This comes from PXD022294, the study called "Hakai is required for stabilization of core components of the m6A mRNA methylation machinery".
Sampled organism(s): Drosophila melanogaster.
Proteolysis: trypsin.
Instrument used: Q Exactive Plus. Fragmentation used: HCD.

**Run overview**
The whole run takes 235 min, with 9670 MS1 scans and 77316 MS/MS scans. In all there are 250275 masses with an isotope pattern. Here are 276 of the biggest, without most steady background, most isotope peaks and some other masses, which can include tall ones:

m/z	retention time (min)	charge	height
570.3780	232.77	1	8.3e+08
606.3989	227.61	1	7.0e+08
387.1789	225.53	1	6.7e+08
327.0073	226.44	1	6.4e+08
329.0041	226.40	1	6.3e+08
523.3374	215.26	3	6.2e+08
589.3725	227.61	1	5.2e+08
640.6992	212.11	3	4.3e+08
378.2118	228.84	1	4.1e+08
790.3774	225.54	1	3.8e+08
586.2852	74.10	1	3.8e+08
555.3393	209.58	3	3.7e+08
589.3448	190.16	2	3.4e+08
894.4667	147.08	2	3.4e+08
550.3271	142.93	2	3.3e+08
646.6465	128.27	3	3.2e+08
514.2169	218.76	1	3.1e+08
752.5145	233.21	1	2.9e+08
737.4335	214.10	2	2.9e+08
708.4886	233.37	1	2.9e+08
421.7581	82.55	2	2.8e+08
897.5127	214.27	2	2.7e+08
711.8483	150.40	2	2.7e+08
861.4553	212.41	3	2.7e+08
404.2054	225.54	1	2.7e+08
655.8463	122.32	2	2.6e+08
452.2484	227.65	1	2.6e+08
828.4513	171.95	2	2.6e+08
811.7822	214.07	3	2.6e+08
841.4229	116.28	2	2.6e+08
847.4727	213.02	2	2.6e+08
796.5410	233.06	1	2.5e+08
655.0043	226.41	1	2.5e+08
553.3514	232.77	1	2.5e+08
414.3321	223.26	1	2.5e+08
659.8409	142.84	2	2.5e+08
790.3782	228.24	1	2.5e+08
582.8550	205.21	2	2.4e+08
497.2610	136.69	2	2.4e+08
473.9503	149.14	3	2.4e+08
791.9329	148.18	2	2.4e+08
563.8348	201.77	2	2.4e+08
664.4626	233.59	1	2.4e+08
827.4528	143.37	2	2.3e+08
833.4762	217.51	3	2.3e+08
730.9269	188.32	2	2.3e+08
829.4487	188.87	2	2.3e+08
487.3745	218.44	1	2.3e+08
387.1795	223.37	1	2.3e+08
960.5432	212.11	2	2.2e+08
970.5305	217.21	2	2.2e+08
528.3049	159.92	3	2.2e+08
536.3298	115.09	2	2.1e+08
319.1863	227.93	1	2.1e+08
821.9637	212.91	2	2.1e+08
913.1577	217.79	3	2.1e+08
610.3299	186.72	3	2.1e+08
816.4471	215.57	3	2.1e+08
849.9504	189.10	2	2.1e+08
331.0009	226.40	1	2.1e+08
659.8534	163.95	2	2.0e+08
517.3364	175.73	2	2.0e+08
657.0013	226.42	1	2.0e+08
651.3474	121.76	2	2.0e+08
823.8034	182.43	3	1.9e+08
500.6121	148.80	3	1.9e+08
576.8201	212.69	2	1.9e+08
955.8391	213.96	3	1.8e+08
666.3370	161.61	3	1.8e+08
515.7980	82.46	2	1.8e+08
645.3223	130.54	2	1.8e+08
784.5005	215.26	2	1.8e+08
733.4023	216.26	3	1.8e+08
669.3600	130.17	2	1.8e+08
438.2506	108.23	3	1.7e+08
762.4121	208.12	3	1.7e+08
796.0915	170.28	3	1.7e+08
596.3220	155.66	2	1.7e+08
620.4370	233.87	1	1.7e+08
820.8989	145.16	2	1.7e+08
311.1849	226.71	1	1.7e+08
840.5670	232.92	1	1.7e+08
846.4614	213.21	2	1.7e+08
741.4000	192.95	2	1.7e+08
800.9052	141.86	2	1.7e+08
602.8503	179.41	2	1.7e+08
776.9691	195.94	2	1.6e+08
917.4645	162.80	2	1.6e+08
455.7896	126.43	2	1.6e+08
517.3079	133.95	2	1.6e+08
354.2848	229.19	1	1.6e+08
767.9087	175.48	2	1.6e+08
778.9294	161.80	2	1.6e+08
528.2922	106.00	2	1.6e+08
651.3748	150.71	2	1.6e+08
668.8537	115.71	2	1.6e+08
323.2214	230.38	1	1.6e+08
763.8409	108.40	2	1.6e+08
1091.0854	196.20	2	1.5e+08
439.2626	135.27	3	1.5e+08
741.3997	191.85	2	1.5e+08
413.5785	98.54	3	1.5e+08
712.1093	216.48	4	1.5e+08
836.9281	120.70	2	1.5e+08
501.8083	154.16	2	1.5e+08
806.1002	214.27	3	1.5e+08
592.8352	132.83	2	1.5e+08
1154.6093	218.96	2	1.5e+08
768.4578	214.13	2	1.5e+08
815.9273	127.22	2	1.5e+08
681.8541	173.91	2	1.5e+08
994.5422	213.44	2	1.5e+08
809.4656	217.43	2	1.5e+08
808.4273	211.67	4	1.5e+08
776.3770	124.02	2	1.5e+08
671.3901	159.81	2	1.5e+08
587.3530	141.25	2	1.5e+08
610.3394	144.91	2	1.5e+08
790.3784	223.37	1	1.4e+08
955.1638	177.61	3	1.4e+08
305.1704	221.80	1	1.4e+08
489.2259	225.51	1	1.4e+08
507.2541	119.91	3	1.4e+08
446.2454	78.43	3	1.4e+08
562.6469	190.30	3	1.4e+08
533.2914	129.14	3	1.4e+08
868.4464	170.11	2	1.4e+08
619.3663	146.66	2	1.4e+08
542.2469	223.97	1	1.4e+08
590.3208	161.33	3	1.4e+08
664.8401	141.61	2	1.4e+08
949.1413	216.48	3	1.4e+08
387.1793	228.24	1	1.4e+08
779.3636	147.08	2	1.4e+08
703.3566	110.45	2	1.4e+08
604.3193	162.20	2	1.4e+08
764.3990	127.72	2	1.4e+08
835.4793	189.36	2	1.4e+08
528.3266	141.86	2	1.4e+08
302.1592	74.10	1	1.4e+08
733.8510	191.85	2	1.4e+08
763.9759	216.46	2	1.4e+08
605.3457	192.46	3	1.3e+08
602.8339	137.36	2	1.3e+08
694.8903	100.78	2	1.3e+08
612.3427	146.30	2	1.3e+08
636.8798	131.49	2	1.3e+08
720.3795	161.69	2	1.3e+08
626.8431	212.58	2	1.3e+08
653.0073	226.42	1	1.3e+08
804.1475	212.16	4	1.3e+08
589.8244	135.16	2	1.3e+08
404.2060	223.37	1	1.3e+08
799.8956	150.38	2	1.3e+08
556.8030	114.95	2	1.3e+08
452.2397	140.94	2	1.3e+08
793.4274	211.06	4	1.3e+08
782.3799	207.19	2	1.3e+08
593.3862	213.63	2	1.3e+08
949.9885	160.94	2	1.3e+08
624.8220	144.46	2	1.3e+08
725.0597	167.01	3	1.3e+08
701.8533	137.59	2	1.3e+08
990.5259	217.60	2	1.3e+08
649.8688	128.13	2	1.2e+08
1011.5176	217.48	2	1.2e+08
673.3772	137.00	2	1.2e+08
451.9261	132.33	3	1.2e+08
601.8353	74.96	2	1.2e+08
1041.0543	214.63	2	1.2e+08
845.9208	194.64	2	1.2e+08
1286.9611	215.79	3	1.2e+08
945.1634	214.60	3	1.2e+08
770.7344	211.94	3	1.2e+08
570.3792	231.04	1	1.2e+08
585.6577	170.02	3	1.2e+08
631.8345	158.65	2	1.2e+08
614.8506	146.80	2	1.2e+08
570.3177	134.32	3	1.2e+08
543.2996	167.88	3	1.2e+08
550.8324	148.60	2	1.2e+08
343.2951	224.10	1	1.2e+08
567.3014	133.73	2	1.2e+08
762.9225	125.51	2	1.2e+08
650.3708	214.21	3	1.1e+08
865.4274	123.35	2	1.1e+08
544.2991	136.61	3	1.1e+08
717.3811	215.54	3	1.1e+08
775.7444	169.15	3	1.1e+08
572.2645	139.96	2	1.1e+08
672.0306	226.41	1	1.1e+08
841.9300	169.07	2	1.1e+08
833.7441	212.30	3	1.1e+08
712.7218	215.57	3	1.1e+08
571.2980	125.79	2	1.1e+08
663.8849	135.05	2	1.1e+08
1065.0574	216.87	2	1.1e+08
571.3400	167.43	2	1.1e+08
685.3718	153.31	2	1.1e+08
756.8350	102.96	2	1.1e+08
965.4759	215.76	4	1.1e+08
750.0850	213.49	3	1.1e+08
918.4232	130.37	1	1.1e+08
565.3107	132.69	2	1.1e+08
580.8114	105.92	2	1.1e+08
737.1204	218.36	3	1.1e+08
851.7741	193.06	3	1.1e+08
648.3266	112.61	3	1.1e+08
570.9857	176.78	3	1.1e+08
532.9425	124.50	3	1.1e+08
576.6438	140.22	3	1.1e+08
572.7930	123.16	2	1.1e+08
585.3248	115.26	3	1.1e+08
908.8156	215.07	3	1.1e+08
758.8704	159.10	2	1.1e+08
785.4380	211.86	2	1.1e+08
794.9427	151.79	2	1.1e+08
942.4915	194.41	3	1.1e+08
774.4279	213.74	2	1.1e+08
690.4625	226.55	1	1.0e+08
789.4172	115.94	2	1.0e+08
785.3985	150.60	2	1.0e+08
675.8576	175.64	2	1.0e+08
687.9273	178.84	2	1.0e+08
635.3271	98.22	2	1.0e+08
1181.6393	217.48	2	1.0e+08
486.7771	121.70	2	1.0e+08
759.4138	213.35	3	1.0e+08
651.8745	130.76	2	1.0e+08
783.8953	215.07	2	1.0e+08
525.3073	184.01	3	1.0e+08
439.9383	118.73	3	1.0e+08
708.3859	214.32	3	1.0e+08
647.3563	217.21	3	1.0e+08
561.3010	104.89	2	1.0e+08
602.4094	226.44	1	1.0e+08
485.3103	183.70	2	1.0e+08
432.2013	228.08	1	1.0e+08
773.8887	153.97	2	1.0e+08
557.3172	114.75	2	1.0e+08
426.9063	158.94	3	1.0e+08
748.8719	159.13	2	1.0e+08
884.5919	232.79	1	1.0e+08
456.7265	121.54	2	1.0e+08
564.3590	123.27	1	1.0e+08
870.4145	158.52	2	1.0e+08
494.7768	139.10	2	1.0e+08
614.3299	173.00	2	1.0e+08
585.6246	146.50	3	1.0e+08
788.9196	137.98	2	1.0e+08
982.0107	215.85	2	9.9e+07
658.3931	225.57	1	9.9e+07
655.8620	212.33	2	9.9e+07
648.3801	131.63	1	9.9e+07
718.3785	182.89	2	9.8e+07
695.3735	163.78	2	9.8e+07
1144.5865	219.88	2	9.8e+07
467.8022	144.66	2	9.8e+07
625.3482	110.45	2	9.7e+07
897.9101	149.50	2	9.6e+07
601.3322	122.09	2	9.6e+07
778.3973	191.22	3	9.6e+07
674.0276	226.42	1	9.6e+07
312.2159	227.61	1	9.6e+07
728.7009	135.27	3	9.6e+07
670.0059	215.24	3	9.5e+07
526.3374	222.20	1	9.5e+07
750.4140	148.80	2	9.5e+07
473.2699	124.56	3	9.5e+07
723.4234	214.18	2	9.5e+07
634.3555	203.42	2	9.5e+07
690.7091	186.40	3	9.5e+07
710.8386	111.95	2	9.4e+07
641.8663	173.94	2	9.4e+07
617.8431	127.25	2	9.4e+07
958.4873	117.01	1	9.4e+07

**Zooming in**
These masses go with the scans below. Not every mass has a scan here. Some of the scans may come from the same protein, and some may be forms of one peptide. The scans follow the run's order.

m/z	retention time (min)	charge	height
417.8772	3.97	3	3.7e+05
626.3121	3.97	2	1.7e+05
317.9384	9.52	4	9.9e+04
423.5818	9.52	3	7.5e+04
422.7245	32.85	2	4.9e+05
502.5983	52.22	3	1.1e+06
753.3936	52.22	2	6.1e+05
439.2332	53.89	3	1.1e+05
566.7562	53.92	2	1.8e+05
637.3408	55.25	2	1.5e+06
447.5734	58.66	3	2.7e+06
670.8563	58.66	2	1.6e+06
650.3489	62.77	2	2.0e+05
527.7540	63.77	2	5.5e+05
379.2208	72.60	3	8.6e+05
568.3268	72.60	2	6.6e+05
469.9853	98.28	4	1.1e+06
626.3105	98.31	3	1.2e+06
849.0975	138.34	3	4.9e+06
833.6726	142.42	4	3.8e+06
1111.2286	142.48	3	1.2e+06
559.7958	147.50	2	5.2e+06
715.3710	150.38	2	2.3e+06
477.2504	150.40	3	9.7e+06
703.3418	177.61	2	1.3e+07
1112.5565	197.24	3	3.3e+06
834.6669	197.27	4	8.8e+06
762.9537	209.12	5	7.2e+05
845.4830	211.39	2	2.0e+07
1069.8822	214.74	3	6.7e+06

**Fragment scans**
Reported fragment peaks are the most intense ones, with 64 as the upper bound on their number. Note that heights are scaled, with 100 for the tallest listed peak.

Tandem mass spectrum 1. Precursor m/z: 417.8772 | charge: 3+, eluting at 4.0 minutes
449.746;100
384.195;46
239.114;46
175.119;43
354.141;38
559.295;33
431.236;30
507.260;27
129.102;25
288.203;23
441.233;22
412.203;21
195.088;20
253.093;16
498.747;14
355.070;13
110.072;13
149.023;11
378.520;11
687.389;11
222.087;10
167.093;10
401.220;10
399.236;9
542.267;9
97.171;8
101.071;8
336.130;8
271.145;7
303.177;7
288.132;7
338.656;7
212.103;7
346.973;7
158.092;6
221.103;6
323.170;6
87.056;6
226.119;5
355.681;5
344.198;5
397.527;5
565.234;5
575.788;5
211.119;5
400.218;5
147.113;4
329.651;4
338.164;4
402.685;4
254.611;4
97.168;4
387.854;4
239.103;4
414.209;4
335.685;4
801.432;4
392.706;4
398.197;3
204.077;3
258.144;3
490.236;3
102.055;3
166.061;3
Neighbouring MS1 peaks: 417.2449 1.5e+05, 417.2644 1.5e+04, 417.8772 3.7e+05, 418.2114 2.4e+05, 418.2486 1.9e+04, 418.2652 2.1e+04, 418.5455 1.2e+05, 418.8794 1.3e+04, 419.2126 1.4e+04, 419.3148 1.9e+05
Fragment annotation:
175.12: y1 +R
303.18: y2 +Q
431.24: y3 +Q
559.30: y4 +Q
687.39: y5 +K
344.20: y5^2
801.43: y6 +N
401.22: y6^2
449.75: y7^2 +P
507.26: y8^2 +D
575.79: y9^2 +H
384.20: y9^3
239.11: b2 +TH
354.14: b3 +D
565.23: b5 +PN
158.09: y1-NH3
414.21: y3-NH3
542.27: y4-NH3
335.69: y5-NH3^2
392.71: y6-NH3^2
441.23: y7-NH3^2
498.75: y8-NH3^2
221.10: b2-H2O
336.13: b3-H2O
338.16: b6-H2O^2
338.66: b6-NH3^2
402.69: b7-NH3^2
211.12: a2
412.20: prec-NH3^3
212.10: int PN
253.09: int HD
87.06: imm. N
101.07: imm. Q
110.07: imm. H
Possible peptides:
- THDPNKQQQR, probability 0.99
From: Protein 4.1 homolog (cora, Q9V8R9)

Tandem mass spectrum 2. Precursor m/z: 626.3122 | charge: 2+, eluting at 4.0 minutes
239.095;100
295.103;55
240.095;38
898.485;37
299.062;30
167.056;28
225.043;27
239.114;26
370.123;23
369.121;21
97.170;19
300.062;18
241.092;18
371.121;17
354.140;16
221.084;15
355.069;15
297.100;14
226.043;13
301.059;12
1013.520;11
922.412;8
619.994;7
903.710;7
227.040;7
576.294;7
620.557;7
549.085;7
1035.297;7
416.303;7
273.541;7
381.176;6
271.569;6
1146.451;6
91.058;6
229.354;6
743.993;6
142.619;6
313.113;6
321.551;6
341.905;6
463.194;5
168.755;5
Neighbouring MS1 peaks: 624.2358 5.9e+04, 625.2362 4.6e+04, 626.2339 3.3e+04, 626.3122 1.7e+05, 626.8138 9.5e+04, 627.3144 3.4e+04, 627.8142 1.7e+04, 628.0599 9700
Fragment annotation:
898.49: y7
1013.52: y8 +D
239.11: b2 +TH
354.14: b3 +D
Possible peptides:
- THDPNKQQQR, probability 0.60
From: Protein 4.1 homolog (cora, Q9V8R9), if the peptide is right

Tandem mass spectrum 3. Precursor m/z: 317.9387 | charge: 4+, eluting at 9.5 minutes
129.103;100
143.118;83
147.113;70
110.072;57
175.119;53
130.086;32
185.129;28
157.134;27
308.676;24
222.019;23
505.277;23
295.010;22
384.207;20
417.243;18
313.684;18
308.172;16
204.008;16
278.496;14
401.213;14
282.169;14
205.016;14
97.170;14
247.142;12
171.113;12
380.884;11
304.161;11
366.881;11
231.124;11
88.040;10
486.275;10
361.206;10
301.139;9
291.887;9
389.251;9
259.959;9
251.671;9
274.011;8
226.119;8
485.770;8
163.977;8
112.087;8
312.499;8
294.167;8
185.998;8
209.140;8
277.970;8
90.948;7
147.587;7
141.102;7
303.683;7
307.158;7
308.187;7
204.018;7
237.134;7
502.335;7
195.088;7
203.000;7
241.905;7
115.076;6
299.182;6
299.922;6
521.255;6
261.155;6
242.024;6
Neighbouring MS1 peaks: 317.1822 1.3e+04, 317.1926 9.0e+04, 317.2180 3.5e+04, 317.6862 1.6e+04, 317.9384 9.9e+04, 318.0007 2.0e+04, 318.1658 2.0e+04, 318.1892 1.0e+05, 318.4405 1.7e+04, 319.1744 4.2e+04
Fragment annotation:
147.11: y1 +K
389.25: y3 +NK
502.34: y4 +L
251.67: y4^2
417.24: y7^2 +HGH
278.50: y7^3
485.77: y8^2 +H
366.88: y9^3 +K
303.68: y10^4 +I
171.11: b2 +GI
384.21: b7^2
294.17: b8^3 +L
129.10: y1-H2O
130.09: y1-NH3
141.10: b3-H2O^2
143.12: a2
313.68: prec-NH3^4
308.17: int GHL
110.07: imm. H
486.28: y8^2+i
Possible peptides:
- GIKHHGHLNKK, probability 0.80
From: GH13542p (vap, Q8IR23), if the peptide is right

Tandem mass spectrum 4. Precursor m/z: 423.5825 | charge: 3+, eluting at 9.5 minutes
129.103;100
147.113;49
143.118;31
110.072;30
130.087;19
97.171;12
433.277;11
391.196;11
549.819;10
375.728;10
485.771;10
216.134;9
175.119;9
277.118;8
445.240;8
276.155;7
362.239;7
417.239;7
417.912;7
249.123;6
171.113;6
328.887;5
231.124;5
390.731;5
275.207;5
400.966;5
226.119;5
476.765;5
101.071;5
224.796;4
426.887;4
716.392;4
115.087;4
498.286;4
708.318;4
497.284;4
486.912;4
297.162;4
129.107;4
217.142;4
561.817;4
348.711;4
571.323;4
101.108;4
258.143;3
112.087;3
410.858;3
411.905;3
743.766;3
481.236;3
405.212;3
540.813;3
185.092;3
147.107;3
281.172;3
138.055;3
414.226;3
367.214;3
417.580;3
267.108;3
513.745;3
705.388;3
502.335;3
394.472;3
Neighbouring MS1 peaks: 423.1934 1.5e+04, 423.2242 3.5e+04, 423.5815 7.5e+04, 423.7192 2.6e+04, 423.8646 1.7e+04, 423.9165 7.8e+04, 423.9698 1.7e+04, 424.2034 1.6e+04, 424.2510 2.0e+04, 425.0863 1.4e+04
Fragment annotation:
147.11: y1 +K
275.21: y2 +K
502.34: y4 +LN
348.71: y6^2 +GH
417.24: y7^2 +H
485.77: y8^2 +H
549.82: y9^2 +K
171.11: b2 +GI
561.82: b10^2
129.10: y1-H2O
130.09: y1-NH3
143.12: a2
417.58: prec-H2O^3
417.91: prec-NH3^3
101.11: imm. K
110.07: imm. H
Possible peptides:
- GIKHHGHLNKK, probability 0.98
From: GH13542p (vap, Q8IR23)

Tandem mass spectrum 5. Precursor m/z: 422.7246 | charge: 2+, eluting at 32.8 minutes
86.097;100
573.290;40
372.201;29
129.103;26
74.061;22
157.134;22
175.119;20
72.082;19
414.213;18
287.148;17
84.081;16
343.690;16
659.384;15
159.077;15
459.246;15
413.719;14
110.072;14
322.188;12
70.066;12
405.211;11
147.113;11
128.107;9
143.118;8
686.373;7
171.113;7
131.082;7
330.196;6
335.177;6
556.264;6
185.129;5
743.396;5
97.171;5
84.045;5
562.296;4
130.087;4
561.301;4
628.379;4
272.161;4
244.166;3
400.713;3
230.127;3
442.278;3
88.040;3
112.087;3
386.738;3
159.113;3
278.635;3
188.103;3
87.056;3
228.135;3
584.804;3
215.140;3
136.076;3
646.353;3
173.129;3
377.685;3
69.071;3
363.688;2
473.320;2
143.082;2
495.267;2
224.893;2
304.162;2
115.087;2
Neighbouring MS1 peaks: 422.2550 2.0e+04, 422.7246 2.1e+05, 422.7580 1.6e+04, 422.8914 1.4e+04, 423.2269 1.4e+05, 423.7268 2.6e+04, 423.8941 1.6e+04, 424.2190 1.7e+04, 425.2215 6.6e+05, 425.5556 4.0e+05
Fragment annotation:
175.12: y1 +R
322.19: y2 +F
459.25: y3 +H
573.29: y4 +N
287.15: y4^2
686.37: y5 +I
343.69: y5^2
743.40: y6 +G
372.20: y6^2
159.08: b2 +TG
272.16: b3 +I
556.26: y4-NH3
278.64: y4-NH3^2
335.18: y5-NH3^2
363.69: y6-NH3^2
74.06: a1
131.08: a2
244.17: a3
413.72: prec-H2O^2
414.21: prec-NH3^2
143.12: int GI-CO
171.11: int GI
228.14: int IN
86.10: imm. L/I
87.06: imm. N
110.07: imm. H
112.09: imm. R-NH3
Possible peptides:
- TGINHFR, probability 0.99
From: GH13542p (vap, Q8IR23)

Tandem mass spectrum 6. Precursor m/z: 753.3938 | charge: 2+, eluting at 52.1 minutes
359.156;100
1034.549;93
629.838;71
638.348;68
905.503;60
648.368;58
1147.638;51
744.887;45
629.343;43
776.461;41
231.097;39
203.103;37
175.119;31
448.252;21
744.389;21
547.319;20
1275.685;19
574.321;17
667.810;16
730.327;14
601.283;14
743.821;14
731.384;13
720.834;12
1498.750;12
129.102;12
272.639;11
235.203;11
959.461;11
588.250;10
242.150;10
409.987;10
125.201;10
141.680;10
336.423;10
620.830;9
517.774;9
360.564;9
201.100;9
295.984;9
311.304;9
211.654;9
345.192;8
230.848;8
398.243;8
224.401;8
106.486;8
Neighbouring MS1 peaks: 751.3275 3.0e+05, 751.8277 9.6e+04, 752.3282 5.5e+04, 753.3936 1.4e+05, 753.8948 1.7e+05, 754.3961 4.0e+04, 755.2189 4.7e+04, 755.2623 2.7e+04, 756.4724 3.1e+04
Fragment annotation:
175.12: y1 +R
448.25: y4 +ATT
547.32: y5 +V
648.37: y6 +T
776.46: y7 +K
905.50: y8 +E
1034.55: y9 +E
517.77: y9^2
1147.64: y10 +L
574.32: y10^2
1275.69: y11 +Q
638.35: y11^2
231.10: b2 +TE
359.16: b3 +Q
601.28: b5 +LE
730.33: b6 +E
959.46: b8 +KT
629.34: y11-H2O^2
629.84: y11-NH3^2
203.10: a2
744.39: prec-H2O^2
744.89: prec-NH3^2
242.15: int QL
Possible peptides:
- TEQLEEKTVATTR, probability 0.99
From: Protein 4.1 homolog (cora, Q9V8R9)

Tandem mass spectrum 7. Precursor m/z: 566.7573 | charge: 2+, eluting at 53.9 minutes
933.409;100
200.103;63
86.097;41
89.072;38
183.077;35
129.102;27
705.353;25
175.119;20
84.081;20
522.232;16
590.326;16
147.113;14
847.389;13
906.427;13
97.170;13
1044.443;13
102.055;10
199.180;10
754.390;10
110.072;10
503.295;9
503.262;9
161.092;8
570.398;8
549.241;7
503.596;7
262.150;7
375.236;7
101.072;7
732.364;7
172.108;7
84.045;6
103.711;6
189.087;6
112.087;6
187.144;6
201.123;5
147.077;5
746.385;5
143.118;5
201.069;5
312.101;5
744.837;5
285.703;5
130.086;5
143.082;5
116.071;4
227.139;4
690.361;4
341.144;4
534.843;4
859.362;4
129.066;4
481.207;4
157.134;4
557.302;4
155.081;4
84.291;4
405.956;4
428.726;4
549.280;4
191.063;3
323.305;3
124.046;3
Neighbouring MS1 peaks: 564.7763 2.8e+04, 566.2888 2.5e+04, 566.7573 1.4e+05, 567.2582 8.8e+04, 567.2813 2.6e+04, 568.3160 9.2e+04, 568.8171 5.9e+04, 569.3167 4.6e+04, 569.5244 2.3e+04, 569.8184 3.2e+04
Fragment annotation:
175.12: y1 +R
262.15: y2 +S
375.24: y3 +L
503.30: y4 +Q
590.33: y5 +S
705.35: y6 +D
933.41: y7 +C[Nethylmaleimide]
200.10: b2 +AQ
1044.44: y8-NH3
522.23: y8-H2O^2
183.08: b2-NH3
172.11: a2
201.12: int LS
84.05: imm. Q-NH3
86.10: imm. L/I
101.07: imm. Q
112.09: imm. R-NH3
Possible peptides:
- AQC[Nethylmaleimide]DSQLSR, probability 0.99
From: GH13542p (vap, Q8IR23)

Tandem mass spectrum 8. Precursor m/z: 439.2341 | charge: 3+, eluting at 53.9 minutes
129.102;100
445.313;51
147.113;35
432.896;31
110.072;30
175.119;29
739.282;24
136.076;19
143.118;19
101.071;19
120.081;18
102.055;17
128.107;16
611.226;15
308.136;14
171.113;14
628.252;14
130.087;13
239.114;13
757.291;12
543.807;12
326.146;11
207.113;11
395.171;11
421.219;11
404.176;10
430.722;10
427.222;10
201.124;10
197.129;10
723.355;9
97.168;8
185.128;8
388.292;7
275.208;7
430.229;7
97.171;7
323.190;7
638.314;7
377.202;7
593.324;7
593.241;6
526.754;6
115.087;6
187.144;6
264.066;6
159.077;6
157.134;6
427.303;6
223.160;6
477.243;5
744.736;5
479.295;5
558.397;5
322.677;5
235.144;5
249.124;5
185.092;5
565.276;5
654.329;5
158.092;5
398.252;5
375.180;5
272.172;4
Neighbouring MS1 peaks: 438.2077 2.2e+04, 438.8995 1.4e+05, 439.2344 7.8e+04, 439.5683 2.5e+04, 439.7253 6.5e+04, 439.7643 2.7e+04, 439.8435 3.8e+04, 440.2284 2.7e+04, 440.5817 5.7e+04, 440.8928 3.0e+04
Fragment annotation:
147.11: y1 +K
275.21: y2 +K
388.29: y3 +L
445.31: y4 +G
223.16: y4^2
558.40: y5 +I
479.30: y8^2 +RDQ
593.32: y9^2 +C[Nethylmaleimide]
757.29: b5
129.10: y1-H2O
130.09: y1-NH3
427.30: y4-H2O
611.23: b4-H2O
739.28: b5-H2O
102.06: a1
432.90: prec-H2O^3
628.25: int C[Nethylmaleimide]RDQ
101.07: imm. Q
Possible peptides:
- EC[Nethylmaleimide]RDQIGLKK with an M+1 precursor, probability 0.99
From: GH13542p (vap, Q8IR23)

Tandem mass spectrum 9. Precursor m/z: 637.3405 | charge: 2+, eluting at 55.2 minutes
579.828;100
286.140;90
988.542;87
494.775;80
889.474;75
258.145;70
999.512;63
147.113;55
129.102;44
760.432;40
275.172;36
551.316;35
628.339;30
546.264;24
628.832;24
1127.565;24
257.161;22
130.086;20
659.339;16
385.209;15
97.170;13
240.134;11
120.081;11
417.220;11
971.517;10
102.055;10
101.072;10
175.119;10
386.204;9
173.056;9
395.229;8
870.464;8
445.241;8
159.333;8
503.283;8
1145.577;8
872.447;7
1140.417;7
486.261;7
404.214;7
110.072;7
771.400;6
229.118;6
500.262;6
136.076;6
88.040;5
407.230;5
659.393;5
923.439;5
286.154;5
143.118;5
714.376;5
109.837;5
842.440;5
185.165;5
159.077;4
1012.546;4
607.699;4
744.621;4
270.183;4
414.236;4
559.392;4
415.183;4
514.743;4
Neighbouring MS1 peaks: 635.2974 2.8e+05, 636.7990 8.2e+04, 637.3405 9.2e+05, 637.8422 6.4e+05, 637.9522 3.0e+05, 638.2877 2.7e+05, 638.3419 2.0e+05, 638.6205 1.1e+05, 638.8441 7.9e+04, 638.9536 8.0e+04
Fragment annotation:
147.11: y1 +K
275.17: y2 +Q
404.21: y3 +E
503.28: y4 +V
760.43: y6 +TR
889.47: y7 +E
445.24: y7^2
988.54: y8 +V
494.78: y8^2
551.32: y9^2 +I
579.83: y10^2 +G
173.06: b2 +DG
286.14: b3 +I
385.21: b4 +V
771.40: b7 +ETR
386.20: b7^2
870.46: b8 +V
999.51: b9 +E
500.26: b9^2
1127.57: b10 +Q
129.10: y1-H2O
130.09: y1-NH3
257.16: y2-H2O
486.26: y4-NH3
872.45: y7-NH3
971.52: y8-NH3
88.04: a1
258.15: a3
628.34: prec-H2O^2
628.83: prec-NH3^2
229.12: int VE
270.18: int GIV
101.07: imm. Q
102.06: imm. E
Possible peptides:
- DGIVETRVEQK, probability 0.99
From: Protein 4.1 homolog (cora, Q9V8R9)

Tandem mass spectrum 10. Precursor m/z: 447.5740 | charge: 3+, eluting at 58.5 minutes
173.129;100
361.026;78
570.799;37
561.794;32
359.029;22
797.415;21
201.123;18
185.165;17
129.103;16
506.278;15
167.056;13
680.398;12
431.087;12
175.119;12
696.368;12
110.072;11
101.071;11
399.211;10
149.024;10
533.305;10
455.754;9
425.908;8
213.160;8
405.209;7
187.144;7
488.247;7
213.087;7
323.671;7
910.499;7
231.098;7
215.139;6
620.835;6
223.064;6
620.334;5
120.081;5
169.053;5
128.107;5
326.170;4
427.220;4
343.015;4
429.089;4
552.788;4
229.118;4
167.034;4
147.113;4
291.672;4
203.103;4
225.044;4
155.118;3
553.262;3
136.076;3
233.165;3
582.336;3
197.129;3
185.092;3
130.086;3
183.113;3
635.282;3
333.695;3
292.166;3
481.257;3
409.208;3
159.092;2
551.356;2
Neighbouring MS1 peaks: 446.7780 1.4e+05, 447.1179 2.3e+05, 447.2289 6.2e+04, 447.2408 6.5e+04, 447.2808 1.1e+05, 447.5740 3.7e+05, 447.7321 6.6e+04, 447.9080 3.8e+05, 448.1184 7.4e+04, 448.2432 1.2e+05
Fragment annotation:
175.12: y1 +R
405.21: y3 +TE
533.31: y4 +K
696.37: y5 +Y
797.42: y6 +T
399.21: y6^2
910.50: y7 +I
455.75: y7^2
506.28: y8^2 +T
570.80: y9^2 +E
620.33: y10^2 +V
201.12: b2 +TV
561.79: y9-H2O^2
183.11: b2-H2O
173.13: a2
187.14: int TI-CO
197.13: int TI-H2O
203.10: int ET-CO
213.09: int ET-H2O
215.14: int TI
229.12: int VE
231.10: int ET
292.17: int YK
136.08: imm. Y
620.84: y10^2+i
Possible peptides:
- TVETITYKTER, probability 0.99
From: Protein 4.1 homolog (cora, Q9V8R9)

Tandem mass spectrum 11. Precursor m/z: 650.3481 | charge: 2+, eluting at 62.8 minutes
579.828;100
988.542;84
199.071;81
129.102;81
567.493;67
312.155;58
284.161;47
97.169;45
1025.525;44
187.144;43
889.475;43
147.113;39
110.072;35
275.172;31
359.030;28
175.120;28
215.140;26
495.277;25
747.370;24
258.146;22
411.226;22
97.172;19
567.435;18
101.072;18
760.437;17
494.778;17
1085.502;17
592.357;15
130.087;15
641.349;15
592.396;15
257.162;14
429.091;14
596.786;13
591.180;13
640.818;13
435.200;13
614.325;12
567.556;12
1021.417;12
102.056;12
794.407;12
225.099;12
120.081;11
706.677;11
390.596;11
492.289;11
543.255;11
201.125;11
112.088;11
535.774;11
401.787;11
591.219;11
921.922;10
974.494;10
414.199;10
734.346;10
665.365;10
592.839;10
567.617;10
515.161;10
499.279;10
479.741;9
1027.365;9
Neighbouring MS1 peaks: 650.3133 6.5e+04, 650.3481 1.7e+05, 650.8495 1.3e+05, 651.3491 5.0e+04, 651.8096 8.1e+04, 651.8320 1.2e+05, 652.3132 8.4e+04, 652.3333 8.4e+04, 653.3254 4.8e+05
Compared with scan 9, this peptide measures about 26.02 Da heavier. The peaks in common include scan 9's y1, y2, y6, y7, y8, y8^2 and y10^2. Shifted by that mass: that scan's b2 to 199.07, b3 to 312.16, b4 to 411.23, b9 to 1025.53.
Fragment annotation:
147.11: y1 +K
275.17: y2 +Q
760.44: y6
889.48: y7 +E
988.54: y8 +V
494.78: y8^2
579.83: y10^2 +GI
199.07: b2 +[Delta:H(2)C(2)]-DG
312.16: b3 +I
411.23: b4 +V
1025.53: b9
129.10: y1-H2O
130.09: y1-NH3
257.16: y2-H2O
258.15: y2-NH3
284.16: a3
641.35: prec-H2O^2
101.07: imm. Q
102.06: imm. E
112.09: imm. R-NH3
Possible peptides:
- [Delta:H(2)C(2)]-DGIVETRVEQK, probability 0.85
From: Protein 4.1 homolog (cora, Q9V8R9)

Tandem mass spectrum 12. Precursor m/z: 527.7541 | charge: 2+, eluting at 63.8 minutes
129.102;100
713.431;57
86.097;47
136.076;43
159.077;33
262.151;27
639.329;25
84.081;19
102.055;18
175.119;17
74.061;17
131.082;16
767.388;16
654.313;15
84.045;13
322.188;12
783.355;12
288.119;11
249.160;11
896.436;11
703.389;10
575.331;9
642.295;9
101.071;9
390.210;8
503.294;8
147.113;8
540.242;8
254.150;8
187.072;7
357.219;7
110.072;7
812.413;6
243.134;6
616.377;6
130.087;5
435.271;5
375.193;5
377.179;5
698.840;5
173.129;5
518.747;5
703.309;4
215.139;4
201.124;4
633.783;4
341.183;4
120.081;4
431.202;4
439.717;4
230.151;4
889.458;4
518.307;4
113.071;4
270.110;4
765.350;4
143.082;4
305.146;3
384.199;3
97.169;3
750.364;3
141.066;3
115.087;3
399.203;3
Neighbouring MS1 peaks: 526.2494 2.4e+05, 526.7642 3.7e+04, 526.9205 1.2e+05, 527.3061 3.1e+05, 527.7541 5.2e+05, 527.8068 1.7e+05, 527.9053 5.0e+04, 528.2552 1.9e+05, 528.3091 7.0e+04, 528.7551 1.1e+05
Fragment annotation:
175.12: y1 +R
322.19: y2 +F
435.27: y3 +I
639.33: y5 +GM[Oxidation]
767.39: y6 +Q
384.20: y6^2
896.44: y7 +E
159.08: b2 +TG
288.12: b3 +E
518.31: y4-CH4SO
575.33: y5-CH4SO
703.39: y6-CH4SO
750.36: y6-NH3
439.72: y7-H2O^2
889.46: y8-CH4SO
141.07: b2-H2O
270.11: b3-H2O
74.06: a1
131.08: a2
518.75: prec-H2O^2
84.05: imm. E-H2O
86.10: imm. L/I
101.07: imm. Q
102.06: imm. E
120.08: imm. F
Possible peptides:
- TGEQGM[Oxidation]IFR, probability 0.99
From: GH13542p (vap, Q8IR23)

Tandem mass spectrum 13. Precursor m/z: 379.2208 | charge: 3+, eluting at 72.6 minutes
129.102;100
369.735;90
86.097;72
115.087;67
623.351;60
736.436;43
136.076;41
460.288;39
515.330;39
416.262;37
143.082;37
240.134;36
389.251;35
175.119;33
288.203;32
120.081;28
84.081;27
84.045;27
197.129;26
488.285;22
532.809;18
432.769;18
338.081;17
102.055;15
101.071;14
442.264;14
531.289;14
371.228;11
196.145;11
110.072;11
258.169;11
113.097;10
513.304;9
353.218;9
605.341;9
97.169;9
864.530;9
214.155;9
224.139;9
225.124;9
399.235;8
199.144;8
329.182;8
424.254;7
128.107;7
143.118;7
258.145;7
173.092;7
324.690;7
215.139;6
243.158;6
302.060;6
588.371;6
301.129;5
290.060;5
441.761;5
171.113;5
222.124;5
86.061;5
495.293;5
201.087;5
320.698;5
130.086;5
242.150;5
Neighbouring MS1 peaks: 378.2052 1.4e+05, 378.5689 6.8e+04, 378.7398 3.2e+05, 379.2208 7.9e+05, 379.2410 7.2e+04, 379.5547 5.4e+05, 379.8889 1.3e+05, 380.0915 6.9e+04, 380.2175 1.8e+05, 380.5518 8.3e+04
Fragment annotation:
175.12: y1 +R
288.20: y2 +L
389.25: y3 +T
460.29: y4 +A
623.35: y5 +Y
736.44: y6 +I
864.53: y7 +K
432.77: y7^2
532.81: y9^2 +AE
143.08: b2 +AA
513.30: b5 +EKI
605.34: y5-H2O
424.25: y7-NH3^2
488.29: y8-H2O^2
495.29: b5-H2O
115.09: a2
173.09: int AT
197.13: int TL-H2O
201.09: int AE
215.14: int TL
240.13: int EK-H2O
258.15: int EK
329.18: int AEK
353.22: int EKI-H2O
371.23: int EKI
442.26: int AEKI
84.05: imm. E-H2O
84.08: imm. K-NH3
86.10: imm. L/I
102.06: imm. E
136.08: imm. Y
Possible peptides:
- AAEKIYATLR, probability 0.99
From: GH13542p (vap, Q8IR23)

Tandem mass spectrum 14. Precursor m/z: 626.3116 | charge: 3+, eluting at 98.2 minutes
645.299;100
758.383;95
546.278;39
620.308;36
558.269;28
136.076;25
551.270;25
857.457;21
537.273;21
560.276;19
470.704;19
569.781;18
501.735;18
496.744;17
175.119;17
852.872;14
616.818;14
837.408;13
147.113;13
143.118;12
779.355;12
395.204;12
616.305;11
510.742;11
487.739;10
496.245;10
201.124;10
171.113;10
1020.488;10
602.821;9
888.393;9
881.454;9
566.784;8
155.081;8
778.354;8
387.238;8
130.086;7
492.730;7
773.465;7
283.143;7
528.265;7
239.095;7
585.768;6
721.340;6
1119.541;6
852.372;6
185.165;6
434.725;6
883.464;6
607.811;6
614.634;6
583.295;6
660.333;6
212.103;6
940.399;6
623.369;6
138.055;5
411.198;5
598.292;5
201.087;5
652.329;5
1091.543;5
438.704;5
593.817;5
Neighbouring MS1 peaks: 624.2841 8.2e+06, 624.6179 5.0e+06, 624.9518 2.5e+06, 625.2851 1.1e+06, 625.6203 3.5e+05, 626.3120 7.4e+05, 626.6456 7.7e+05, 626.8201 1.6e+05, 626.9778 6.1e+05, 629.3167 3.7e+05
Fragment annotation:
175.12: y1 +R
395.20: y3 +YG
558.27: y4 +Y
645.30: y5 +S
758.38: y6 +L
857.46: y7 +V
583.30: y15^3
616.31: b5
510.74: b9^2
1119.54: b10 +V
560.28: b10^2
616.82: b11^2 +L
660.33: b12^2 +S
598.29: b5-H2O
501.74: b9-H2O^2
551.27: b10-H2O^2
607.81: b11-H2O^2
1091.54: a10
620.31: prec-H2O^3
155.08: int PG
201.12: int LS
136.08: imm. Y
Possible peptides:
- ESDRKPGSYVLSYYGR, probability 0.90
From: GH13542p (vap, Q8IR23)

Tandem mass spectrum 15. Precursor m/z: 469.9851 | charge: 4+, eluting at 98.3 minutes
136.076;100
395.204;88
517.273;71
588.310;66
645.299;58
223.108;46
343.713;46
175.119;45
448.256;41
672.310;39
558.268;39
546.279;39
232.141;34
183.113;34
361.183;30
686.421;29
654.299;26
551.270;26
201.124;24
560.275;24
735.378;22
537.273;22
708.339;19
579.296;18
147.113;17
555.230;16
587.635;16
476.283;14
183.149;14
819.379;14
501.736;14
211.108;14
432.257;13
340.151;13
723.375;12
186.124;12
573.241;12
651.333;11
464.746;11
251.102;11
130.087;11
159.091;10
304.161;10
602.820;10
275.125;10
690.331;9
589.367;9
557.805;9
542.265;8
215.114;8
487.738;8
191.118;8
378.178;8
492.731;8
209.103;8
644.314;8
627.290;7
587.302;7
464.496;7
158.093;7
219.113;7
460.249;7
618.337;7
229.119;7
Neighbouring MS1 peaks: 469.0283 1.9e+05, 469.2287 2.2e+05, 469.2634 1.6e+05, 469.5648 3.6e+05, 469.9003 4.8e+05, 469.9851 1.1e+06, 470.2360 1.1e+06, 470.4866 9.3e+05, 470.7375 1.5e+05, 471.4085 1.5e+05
The same neutral mass as scan 14, at another charge and at about the same time. Shared peaks include that scan's b10^2, y1, y3, y4 and y5.
Fragment annotation:
175.12: y1 +R
232.14: y2 +G
395.20: y3 +Y
558.27: y4 +Y
645.30: y5 +S
560.28: b10^2
158.09: y1-NH3
215.11: y2-NH3
378.18: y3-NH3
627.29: y5-H2O
501.74: b9-H2O^2
551.27: b10-H2O^2
651.33: b12-H2O^2
136.08: imm. Y
Possible peptides:
- ESDRKPGSYVLSYYGR, probability 0.90
From: GH13542p (vap, Q8IR23)

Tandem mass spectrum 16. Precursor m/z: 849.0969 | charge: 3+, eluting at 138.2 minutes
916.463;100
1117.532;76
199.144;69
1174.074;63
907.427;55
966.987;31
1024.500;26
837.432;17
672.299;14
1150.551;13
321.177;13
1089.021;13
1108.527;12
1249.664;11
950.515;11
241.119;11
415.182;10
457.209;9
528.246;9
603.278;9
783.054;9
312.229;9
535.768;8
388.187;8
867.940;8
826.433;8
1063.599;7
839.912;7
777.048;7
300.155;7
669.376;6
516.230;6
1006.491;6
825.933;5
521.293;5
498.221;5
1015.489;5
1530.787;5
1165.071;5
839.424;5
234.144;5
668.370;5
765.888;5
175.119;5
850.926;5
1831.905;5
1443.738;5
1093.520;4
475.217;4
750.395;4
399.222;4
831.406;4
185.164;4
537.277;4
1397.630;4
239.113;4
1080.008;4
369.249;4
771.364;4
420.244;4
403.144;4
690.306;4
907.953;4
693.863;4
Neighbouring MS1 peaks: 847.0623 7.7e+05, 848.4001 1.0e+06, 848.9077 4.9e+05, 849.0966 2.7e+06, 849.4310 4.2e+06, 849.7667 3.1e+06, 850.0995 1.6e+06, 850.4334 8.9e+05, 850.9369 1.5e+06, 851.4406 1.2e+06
Fragment annotation:
234.14: y2 +SK
321.18: y3 +S
420.24: y4 +V
521.29: y5 +T
750.40: y7 +TQ
837.43: y8 +S
950.52: y9 +I
1063.60: y10 +I
1249.66: y12 +GE
693.86: y13^2 +H
1443.74: y14 +G
1530.79: y15 +S
765.89: y15^2
839.42: y16^2 +F
867.94: y17^2 +G
1831.91: y18 +P
916.46: y18^2
966.99: y19^2 +T
1024.50: y20^2 +D
1089.02: y21^2 +E
1117.53: y22^2 +G
1174.07: y23^2 +L
783.05: y23^3
199.14: b2 +VV
312.23: b3 +L
369.25: b4 +G
907.95: y18-NH3^2
1015.49: y20-H2O^2
1080.01: y21-H2O^2
1108.53: y22-H2O^2
1165.07: y23-H2O^2
300.16: int LGE
399.22: int VLGE
403.14: int GEDT
415.18: int LGED
Possible peptides:
- VVLGEDTPGFSGHGEIISTQTVSSK, probability 0.99
From: Protein 4.1 homolog (cora, Q9V8R9)

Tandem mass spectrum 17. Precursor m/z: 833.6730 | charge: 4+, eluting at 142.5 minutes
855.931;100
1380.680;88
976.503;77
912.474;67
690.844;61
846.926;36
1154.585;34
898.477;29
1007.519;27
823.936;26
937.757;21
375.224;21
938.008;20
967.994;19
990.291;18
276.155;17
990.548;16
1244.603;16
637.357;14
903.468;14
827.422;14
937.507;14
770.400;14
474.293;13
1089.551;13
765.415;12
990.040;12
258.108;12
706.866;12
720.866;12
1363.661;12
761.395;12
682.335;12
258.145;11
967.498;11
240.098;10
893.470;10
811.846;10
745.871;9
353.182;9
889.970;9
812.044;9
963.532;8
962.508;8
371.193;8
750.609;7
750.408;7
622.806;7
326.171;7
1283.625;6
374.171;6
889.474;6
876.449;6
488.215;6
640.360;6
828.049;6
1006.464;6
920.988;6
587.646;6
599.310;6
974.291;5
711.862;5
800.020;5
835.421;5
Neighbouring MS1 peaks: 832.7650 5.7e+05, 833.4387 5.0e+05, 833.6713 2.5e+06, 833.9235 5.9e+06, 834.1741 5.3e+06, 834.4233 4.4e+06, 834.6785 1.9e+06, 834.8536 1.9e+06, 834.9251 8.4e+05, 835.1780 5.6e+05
Fragment annotation:
276.16: y2 +EK
375.22: y3 +V
474.29: y4 +V
637.36: y5 +Y
765.42: y6 +Q
893.47: y7 +Q
1007.52: y8 +N
1154.59: y9 +F
1283.63: y10 +E
1380.68: y11 +P
690.84: y11^2
258.11: b2 +EQ
371.19: b3 +I
1244.60: b11
622.81: b11^2
720.87: b13^2 +PV
770.40: b14^2 +V
827.42: b15^2 +N
855.93: b16^2 +G
912.47: b17^2 +I
976.50: b18^2 +Q
1089.55: b20^2 +PE
258.15: y2-H2O
876.45: y7-NH3
1363.66: y11-NH3
682.34: y11-NH3^2
745.87: y12-H2O^2
240.10: b2-H2O
353.18: b3-H2O
711.86: b13-H2O^2
761.40: b14-H2O^2
846.93: b16-H2O^2
903.47: b17-H2O^2
967.50: b18-H2O^2
967.99: b18-NH3^2
374.17: int PEF
488.22: int PEFN
Possible peptides:
- EQIVEGHSLNHPVVNGIQPEFNQQYVVEK, probability 0.99
From: GH13542p (vap, Q8IR23)

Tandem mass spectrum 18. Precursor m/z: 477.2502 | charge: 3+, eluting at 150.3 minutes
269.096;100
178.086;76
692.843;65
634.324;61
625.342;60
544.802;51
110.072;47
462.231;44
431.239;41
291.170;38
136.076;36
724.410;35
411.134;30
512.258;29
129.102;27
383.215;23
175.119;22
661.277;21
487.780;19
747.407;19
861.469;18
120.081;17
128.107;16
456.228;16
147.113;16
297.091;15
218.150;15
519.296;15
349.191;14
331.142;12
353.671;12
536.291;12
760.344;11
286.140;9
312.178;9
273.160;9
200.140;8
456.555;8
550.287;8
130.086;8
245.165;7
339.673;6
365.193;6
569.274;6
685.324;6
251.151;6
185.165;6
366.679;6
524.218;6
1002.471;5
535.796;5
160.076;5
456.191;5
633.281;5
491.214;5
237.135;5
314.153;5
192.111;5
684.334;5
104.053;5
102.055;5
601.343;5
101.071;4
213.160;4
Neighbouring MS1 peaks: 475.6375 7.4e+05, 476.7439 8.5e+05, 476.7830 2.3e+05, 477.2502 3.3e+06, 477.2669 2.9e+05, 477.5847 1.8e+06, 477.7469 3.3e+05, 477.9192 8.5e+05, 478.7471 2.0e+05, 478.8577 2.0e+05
Fragment annotation:
175.12: y1 +R
312.18: y2 +H
383.22: y3 +A
192.11: y3^2
512.26: y4 +E
625.34: y5 +L
724.41: y6 +V
861.47: y7 +H
431.24: y7^2
487.78: y8^2 +L
544.80: y9^2 +N
601.34: y10^2 +L
456.19: b3 +C[Nethylmaleimide]LN
569.27: b4 +L
353.67: b5^2 +H
535.80: y9-H2O^2
536.29: y9-NH3^2
314.15: a2
365.19: int NLH
102.06: imm. E
110.07: imm. H
Possible peptides:
- C[Nethylmaleimide]LNLHVLEAHR, probability 0.99
From: GH13542p (vap, Q8IR23)

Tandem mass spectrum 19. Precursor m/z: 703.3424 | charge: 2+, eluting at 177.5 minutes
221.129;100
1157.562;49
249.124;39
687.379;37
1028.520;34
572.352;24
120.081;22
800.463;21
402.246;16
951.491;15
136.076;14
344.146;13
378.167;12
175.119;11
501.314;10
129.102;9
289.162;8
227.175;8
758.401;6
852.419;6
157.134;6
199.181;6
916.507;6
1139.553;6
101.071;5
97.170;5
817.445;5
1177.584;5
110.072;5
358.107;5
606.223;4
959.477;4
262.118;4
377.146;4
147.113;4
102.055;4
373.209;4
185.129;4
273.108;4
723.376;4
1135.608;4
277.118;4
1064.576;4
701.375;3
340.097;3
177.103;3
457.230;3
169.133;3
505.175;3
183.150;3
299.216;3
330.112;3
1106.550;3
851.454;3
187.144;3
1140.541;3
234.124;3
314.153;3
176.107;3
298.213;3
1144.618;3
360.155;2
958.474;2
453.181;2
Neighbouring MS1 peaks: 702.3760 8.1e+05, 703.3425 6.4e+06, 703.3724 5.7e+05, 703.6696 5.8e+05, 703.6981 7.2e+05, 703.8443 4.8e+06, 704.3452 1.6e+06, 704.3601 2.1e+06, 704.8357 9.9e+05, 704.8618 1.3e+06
Fragment annotation:
175.12: y1 +R
289.16: y2 +N
402.25: y3 +I
501.31: y4 +V
572.35: y5 +A
687.38: y6 +D
800.46: y7 +L
1028.52: y8 +C[Nethylmaleimide]
1157.56: y9 +E
249.12: b2 +TF
378.17: b3 +E
606.22: b4 +C[Nethylmaleimide]
1139.55: y9-H2O
1140.54: y9-NH3
360.16: b3-H2O
221.13: a2
277.12: int FE
330.11: int EC[Nethylmaleimide]-CO
340.10: int EC[Nethylmaleimide]-H2O
358.11: int EC[Nethylmaleimide]
505.18: int FEC[Nethylmaleimide]
102.06: imm. E
120.08: imm. F
Possible peptides:
- TFEC[Nethylmaleimide]LDAVINR, probability 0.99
From: GH13542p (vap, Q8IR23)

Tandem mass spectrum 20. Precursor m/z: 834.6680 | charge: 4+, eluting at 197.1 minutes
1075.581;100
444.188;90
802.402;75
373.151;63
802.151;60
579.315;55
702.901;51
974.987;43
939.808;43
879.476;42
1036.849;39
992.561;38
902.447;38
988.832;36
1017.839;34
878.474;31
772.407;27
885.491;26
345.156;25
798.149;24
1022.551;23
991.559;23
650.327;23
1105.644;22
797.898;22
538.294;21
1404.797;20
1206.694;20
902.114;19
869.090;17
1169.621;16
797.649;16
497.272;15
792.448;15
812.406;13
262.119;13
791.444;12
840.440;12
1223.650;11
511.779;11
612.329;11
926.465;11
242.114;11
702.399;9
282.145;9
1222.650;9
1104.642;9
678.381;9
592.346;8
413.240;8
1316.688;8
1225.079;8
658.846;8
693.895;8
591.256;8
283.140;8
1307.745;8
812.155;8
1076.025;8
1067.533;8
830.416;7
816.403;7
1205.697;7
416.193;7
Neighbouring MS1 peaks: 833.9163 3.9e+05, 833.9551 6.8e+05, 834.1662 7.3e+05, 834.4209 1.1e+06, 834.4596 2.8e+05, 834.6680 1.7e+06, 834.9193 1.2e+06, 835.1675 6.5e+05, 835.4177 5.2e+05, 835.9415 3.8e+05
Fragment annotation:
772.41: y6
1022.55: y8 +HI
511.78: y8^2
1169.62: y9 +F
1316.69: y10 +F
658.85: y10^2
840.44: y13^2 +YSL
926.47: y15^2 +GD
974.99: y16^2 +P
650.33: y16^3
869.09: y22^3
902.11: y23^3 +V
939.81: y24^3 +L
988.83: y25^3 +F
1017.84: y26^3 +S
1036.85: y27^3 +G
802.15: y28^4 +P
816.40: y29^4 +G
283.14: b4
885.49: b9
1225.08: b23^2
242.11: int PGS
802.40: y28^4+i
902.45: y23^3+i
Possible peptides:
- AGPGSFLVRPSDNSPGDYSLFFHINNQIQR with an M+2 precursor, probability 0.95
From: GH13542p (vap, Q8IR23)

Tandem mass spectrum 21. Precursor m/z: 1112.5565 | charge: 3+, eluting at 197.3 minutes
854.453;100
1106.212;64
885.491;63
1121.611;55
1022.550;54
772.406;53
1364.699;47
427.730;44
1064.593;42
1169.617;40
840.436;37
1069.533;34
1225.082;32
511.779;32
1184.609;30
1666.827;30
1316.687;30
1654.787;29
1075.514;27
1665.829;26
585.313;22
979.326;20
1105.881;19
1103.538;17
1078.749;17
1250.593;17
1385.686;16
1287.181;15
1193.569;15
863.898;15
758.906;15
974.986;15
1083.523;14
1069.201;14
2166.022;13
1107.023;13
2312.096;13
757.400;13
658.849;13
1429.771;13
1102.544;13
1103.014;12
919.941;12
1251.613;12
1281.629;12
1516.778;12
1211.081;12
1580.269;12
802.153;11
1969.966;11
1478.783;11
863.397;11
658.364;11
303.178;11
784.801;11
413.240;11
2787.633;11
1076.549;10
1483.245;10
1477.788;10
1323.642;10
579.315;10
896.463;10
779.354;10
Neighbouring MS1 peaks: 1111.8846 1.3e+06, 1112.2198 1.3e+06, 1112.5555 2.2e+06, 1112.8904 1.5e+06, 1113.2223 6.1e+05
Fragment annotation:
303.18: y2 +QR
658.36: y5 +NQI
772.41: y6 +N
1022.55: y8 +HI
511.78: y8^2
1169.62: y9 +F
585.31: y9^2
1316.69: y10 +F
658.85: y10^2
1429.77: y11 +L
758.91: y12^2 +S
840.44: y13^2 +Y
974.99: y16^2 +PGD
1069.20: y28^3
885.49: b9
1184.61: b12 +PSD
1385.69: b14 +NS
1654.79: b17 +PGD
2312.10: b22
1225.08: b23^2 +H
1281.63: b24^2 +I
1580.27: b29^2
1105.88: prec-H2O^3
1106.21: prec-NH3^3
1069.53: y28^3+i
Possible peptides:
- AGPGSFLVRPSDNSPGDYSLFFHINNQIQR with an M+2 precursor, probability 0.90
From: GH13542p (vap, Q8IR23)

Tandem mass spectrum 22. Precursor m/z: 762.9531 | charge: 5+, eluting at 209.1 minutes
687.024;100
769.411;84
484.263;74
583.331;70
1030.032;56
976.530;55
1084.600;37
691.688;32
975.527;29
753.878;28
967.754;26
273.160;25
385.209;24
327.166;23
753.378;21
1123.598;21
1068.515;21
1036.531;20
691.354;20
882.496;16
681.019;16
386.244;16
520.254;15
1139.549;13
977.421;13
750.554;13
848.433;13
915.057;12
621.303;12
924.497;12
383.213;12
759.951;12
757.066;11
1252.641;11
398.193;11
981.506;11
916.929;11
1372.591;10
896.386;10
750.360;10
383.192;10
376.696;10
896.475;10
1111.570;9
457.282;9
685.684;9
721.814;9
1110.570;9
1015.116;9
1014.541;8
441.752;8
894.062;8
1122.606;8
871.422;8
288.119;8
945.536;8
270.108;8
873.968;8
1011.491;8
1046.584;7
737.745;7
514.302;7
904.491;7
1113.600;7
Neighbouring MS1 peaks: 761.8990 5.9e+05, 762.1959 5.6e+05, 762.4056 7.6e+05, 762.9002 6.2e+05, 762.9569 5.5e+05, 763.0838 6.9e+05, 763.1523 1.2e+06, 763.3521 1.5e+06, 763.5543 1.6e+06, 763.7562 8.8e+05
Fragment annotation:
383.21: y3 +AHR
484.26: y4 +T
583.33: y5 +V
769.41: y6 +W
385.21: y6^2
882.50: y7 +L
441.75: y7^2
915.06: b24^3
376.70: y6-NH3^2
Possible peptides:
- M[Oxidation]PETDELSFQKGDIFFVHNDM[Oxidation]GDGWLWVTAHR, probability 0.60
From: GH13542p (vap, Q8IR23), if the peptide is right

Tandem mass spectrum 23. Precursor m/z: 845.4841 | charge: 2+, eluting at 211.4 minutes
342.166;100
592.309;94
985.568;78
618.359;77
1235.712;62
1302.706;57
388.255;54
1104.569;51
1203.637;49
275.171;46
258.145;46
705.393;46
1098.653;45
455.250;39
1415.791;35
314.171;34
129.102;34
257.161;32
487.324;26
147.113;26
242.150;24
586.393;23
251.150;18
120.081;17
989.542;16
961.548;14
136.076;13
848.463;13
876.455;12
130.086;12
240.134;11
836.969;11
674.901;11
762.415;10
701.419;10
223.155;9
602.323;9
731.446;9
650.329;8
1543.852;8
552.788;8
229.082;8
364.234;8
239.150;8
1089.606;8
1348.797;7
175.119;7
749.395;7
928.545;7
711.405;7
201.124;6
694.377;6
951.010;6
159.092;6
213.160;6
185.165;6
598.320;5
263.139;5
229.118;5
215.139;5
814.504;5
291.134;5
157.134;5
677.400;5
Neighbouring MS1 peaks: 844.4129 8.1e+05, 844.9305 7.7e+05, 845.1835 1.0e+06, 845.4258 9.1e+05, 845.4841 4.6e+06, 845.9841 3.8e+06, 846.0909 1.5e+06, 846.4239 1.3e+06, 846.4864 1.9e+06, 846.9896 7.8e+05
Fragment annotation:
147.11: y1 +K
275.17: y2 +Q
388.26: y3 +I
487.32: y4 +V
586.39: y5 +V
701.42: y6 +D
814.50: y7 +I
928.55: y8 +N
985.57: y9 +G
1098.65: y10 +L
1235.71: y11 +H
618.36: y11^2
1348.80: y12 +I
674.90: y12^2
731.45: y13^2 +L
229.08: b2 +[Acetyl]-AD
342.17: b3 +L
455.25: b4 +I
592.31: b5 +H
705.39: b6 +L
762.42: b7 +G
876.46: b8 +N
989.54: b9 +I
1104.57: b10 +D
552.79: b10^2
1203.64: b11 +V
602.32: b11^2
1302.71: b12 +V
1415.79: b13 +I
1543.85: b14 +Q
129.10: y1-H2O
130.09: y1-NH3
257.16: y2-H2O
258.15: y2-NH3
314.17: a3
677.40: a6
848.46: a8
961.55: a9
836.97: prec-NH3^2
185.17: int VI-CO
201.12: int DL-CO
213.16: int VI
223.16: int IH-CO
229.12: int DL
242.15: int IQ
251.15: int IH
364.23: int LIH
Possible peptides:
- [Acetyl]-ADLIHLGNIDVVIQK, probability 0.99
From: GH13542p (vap, Q8IR23)

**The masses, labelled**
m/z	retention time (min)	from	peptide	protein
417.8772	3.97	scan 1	THDPNKQQQR	cora
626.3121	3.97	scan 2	THDPNKQQQR (uncertain)	cora, if the peptide is right
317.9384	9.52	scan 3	GIKHHGHLNKK (uncertain)	vap, if the peptide is right
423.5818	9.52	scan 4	GIKHHGHLNKK	vap
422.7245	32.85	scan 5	TGINHFR	vap
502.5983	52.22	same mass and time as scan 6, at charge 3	TEQLEEKTVATTR	cora
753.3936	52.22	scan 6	TEQLEEKTVATTR	cora
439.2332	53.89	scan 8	EC[Nethylmaleimide]RDQIGLKK with an M+1 precursor	vap
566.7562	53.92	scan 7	AQC[Nethylmaleimide]DSQLSR	vap
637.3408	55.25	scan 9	DGIVETRVEQK	cora
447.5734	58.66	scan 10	TVETITYKTER	cora
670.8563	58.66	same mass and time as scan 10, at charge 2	TVETITYKTER	cora
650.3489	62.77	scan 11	[Delta:H(2)C(2)]-DGIVETRVEQK	cora
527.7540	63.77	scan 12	TGEQGM[Oxidation]IFR	vap
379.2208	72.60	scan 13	AAEKIYATLR	vap
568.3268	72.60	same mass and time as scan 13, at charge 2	AAEKIYATLR	vap
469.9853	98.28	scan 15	ESDRKPGSYVLSYYGR	vap
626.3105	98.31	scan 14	ESDRKPGSYVLSYYGR	vap
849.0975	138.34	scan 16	VVLGEDTPGFSGHGEIISTQTVSSK	cora
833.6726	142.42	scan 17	EQIVEGHSLNHPVVNGIQPEFNQQYVVEK	vap
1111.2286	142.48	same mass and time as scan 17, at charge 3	EQIVEGHSLNHPVVNGIQPEFNQQYVVEK	vap
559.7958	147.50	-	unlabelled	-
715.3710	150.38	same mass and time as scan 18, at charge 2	C[Nethylmaleimide]LNLHVLEAHR	vap
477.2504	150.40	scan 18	C[Nethylmaleimide]LNLHVLEAHR	vap
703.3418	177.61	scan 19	TFEC[Nethylmaleimide]LDAVINR	vap
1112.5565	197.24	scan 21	AGPGSFLVRPSDNSPGDYSLFFHINNQIQR with an M+2 precursor	vap
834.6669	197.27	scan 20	AGPGSFLVRPSDNSPGDYSLFFHINNQIQR with an M+2 precursor	vap
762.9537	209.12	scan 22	M[Oxidation]PETDELSFQKGDIFFVHNDM[Oxidation]GDGWLWVTAHR (uncertain)	vap, if the peptide is right
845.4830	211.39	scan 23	[Acetyl]-ADLIHLGNIDVVIQK	vap
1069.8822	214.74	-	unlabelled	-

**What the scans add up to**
- Scans 1, 6, 9, 10, 11 and 16: 5 peptides of Protein 4.1 homolog (cora, Q9V8R9). These scans cover residues 1515-1537, 1608-1632 and 1635-1656 of its 1698 residues. Scan 2 may belong here too.
- Scans 4, 5, 7, 8, 12, 13, 14, 15, 17, 18, 19, 20, 21 and 23: 12 peptides of GH13542p (vap, Q8IR23). These scans cover residues 2-16, 111-133, 227-235, 270-299, 315-325, 329-377, 380-390, 482-490 and 503-513 of its 954 residues. Scans 3 and 22 may belong here too.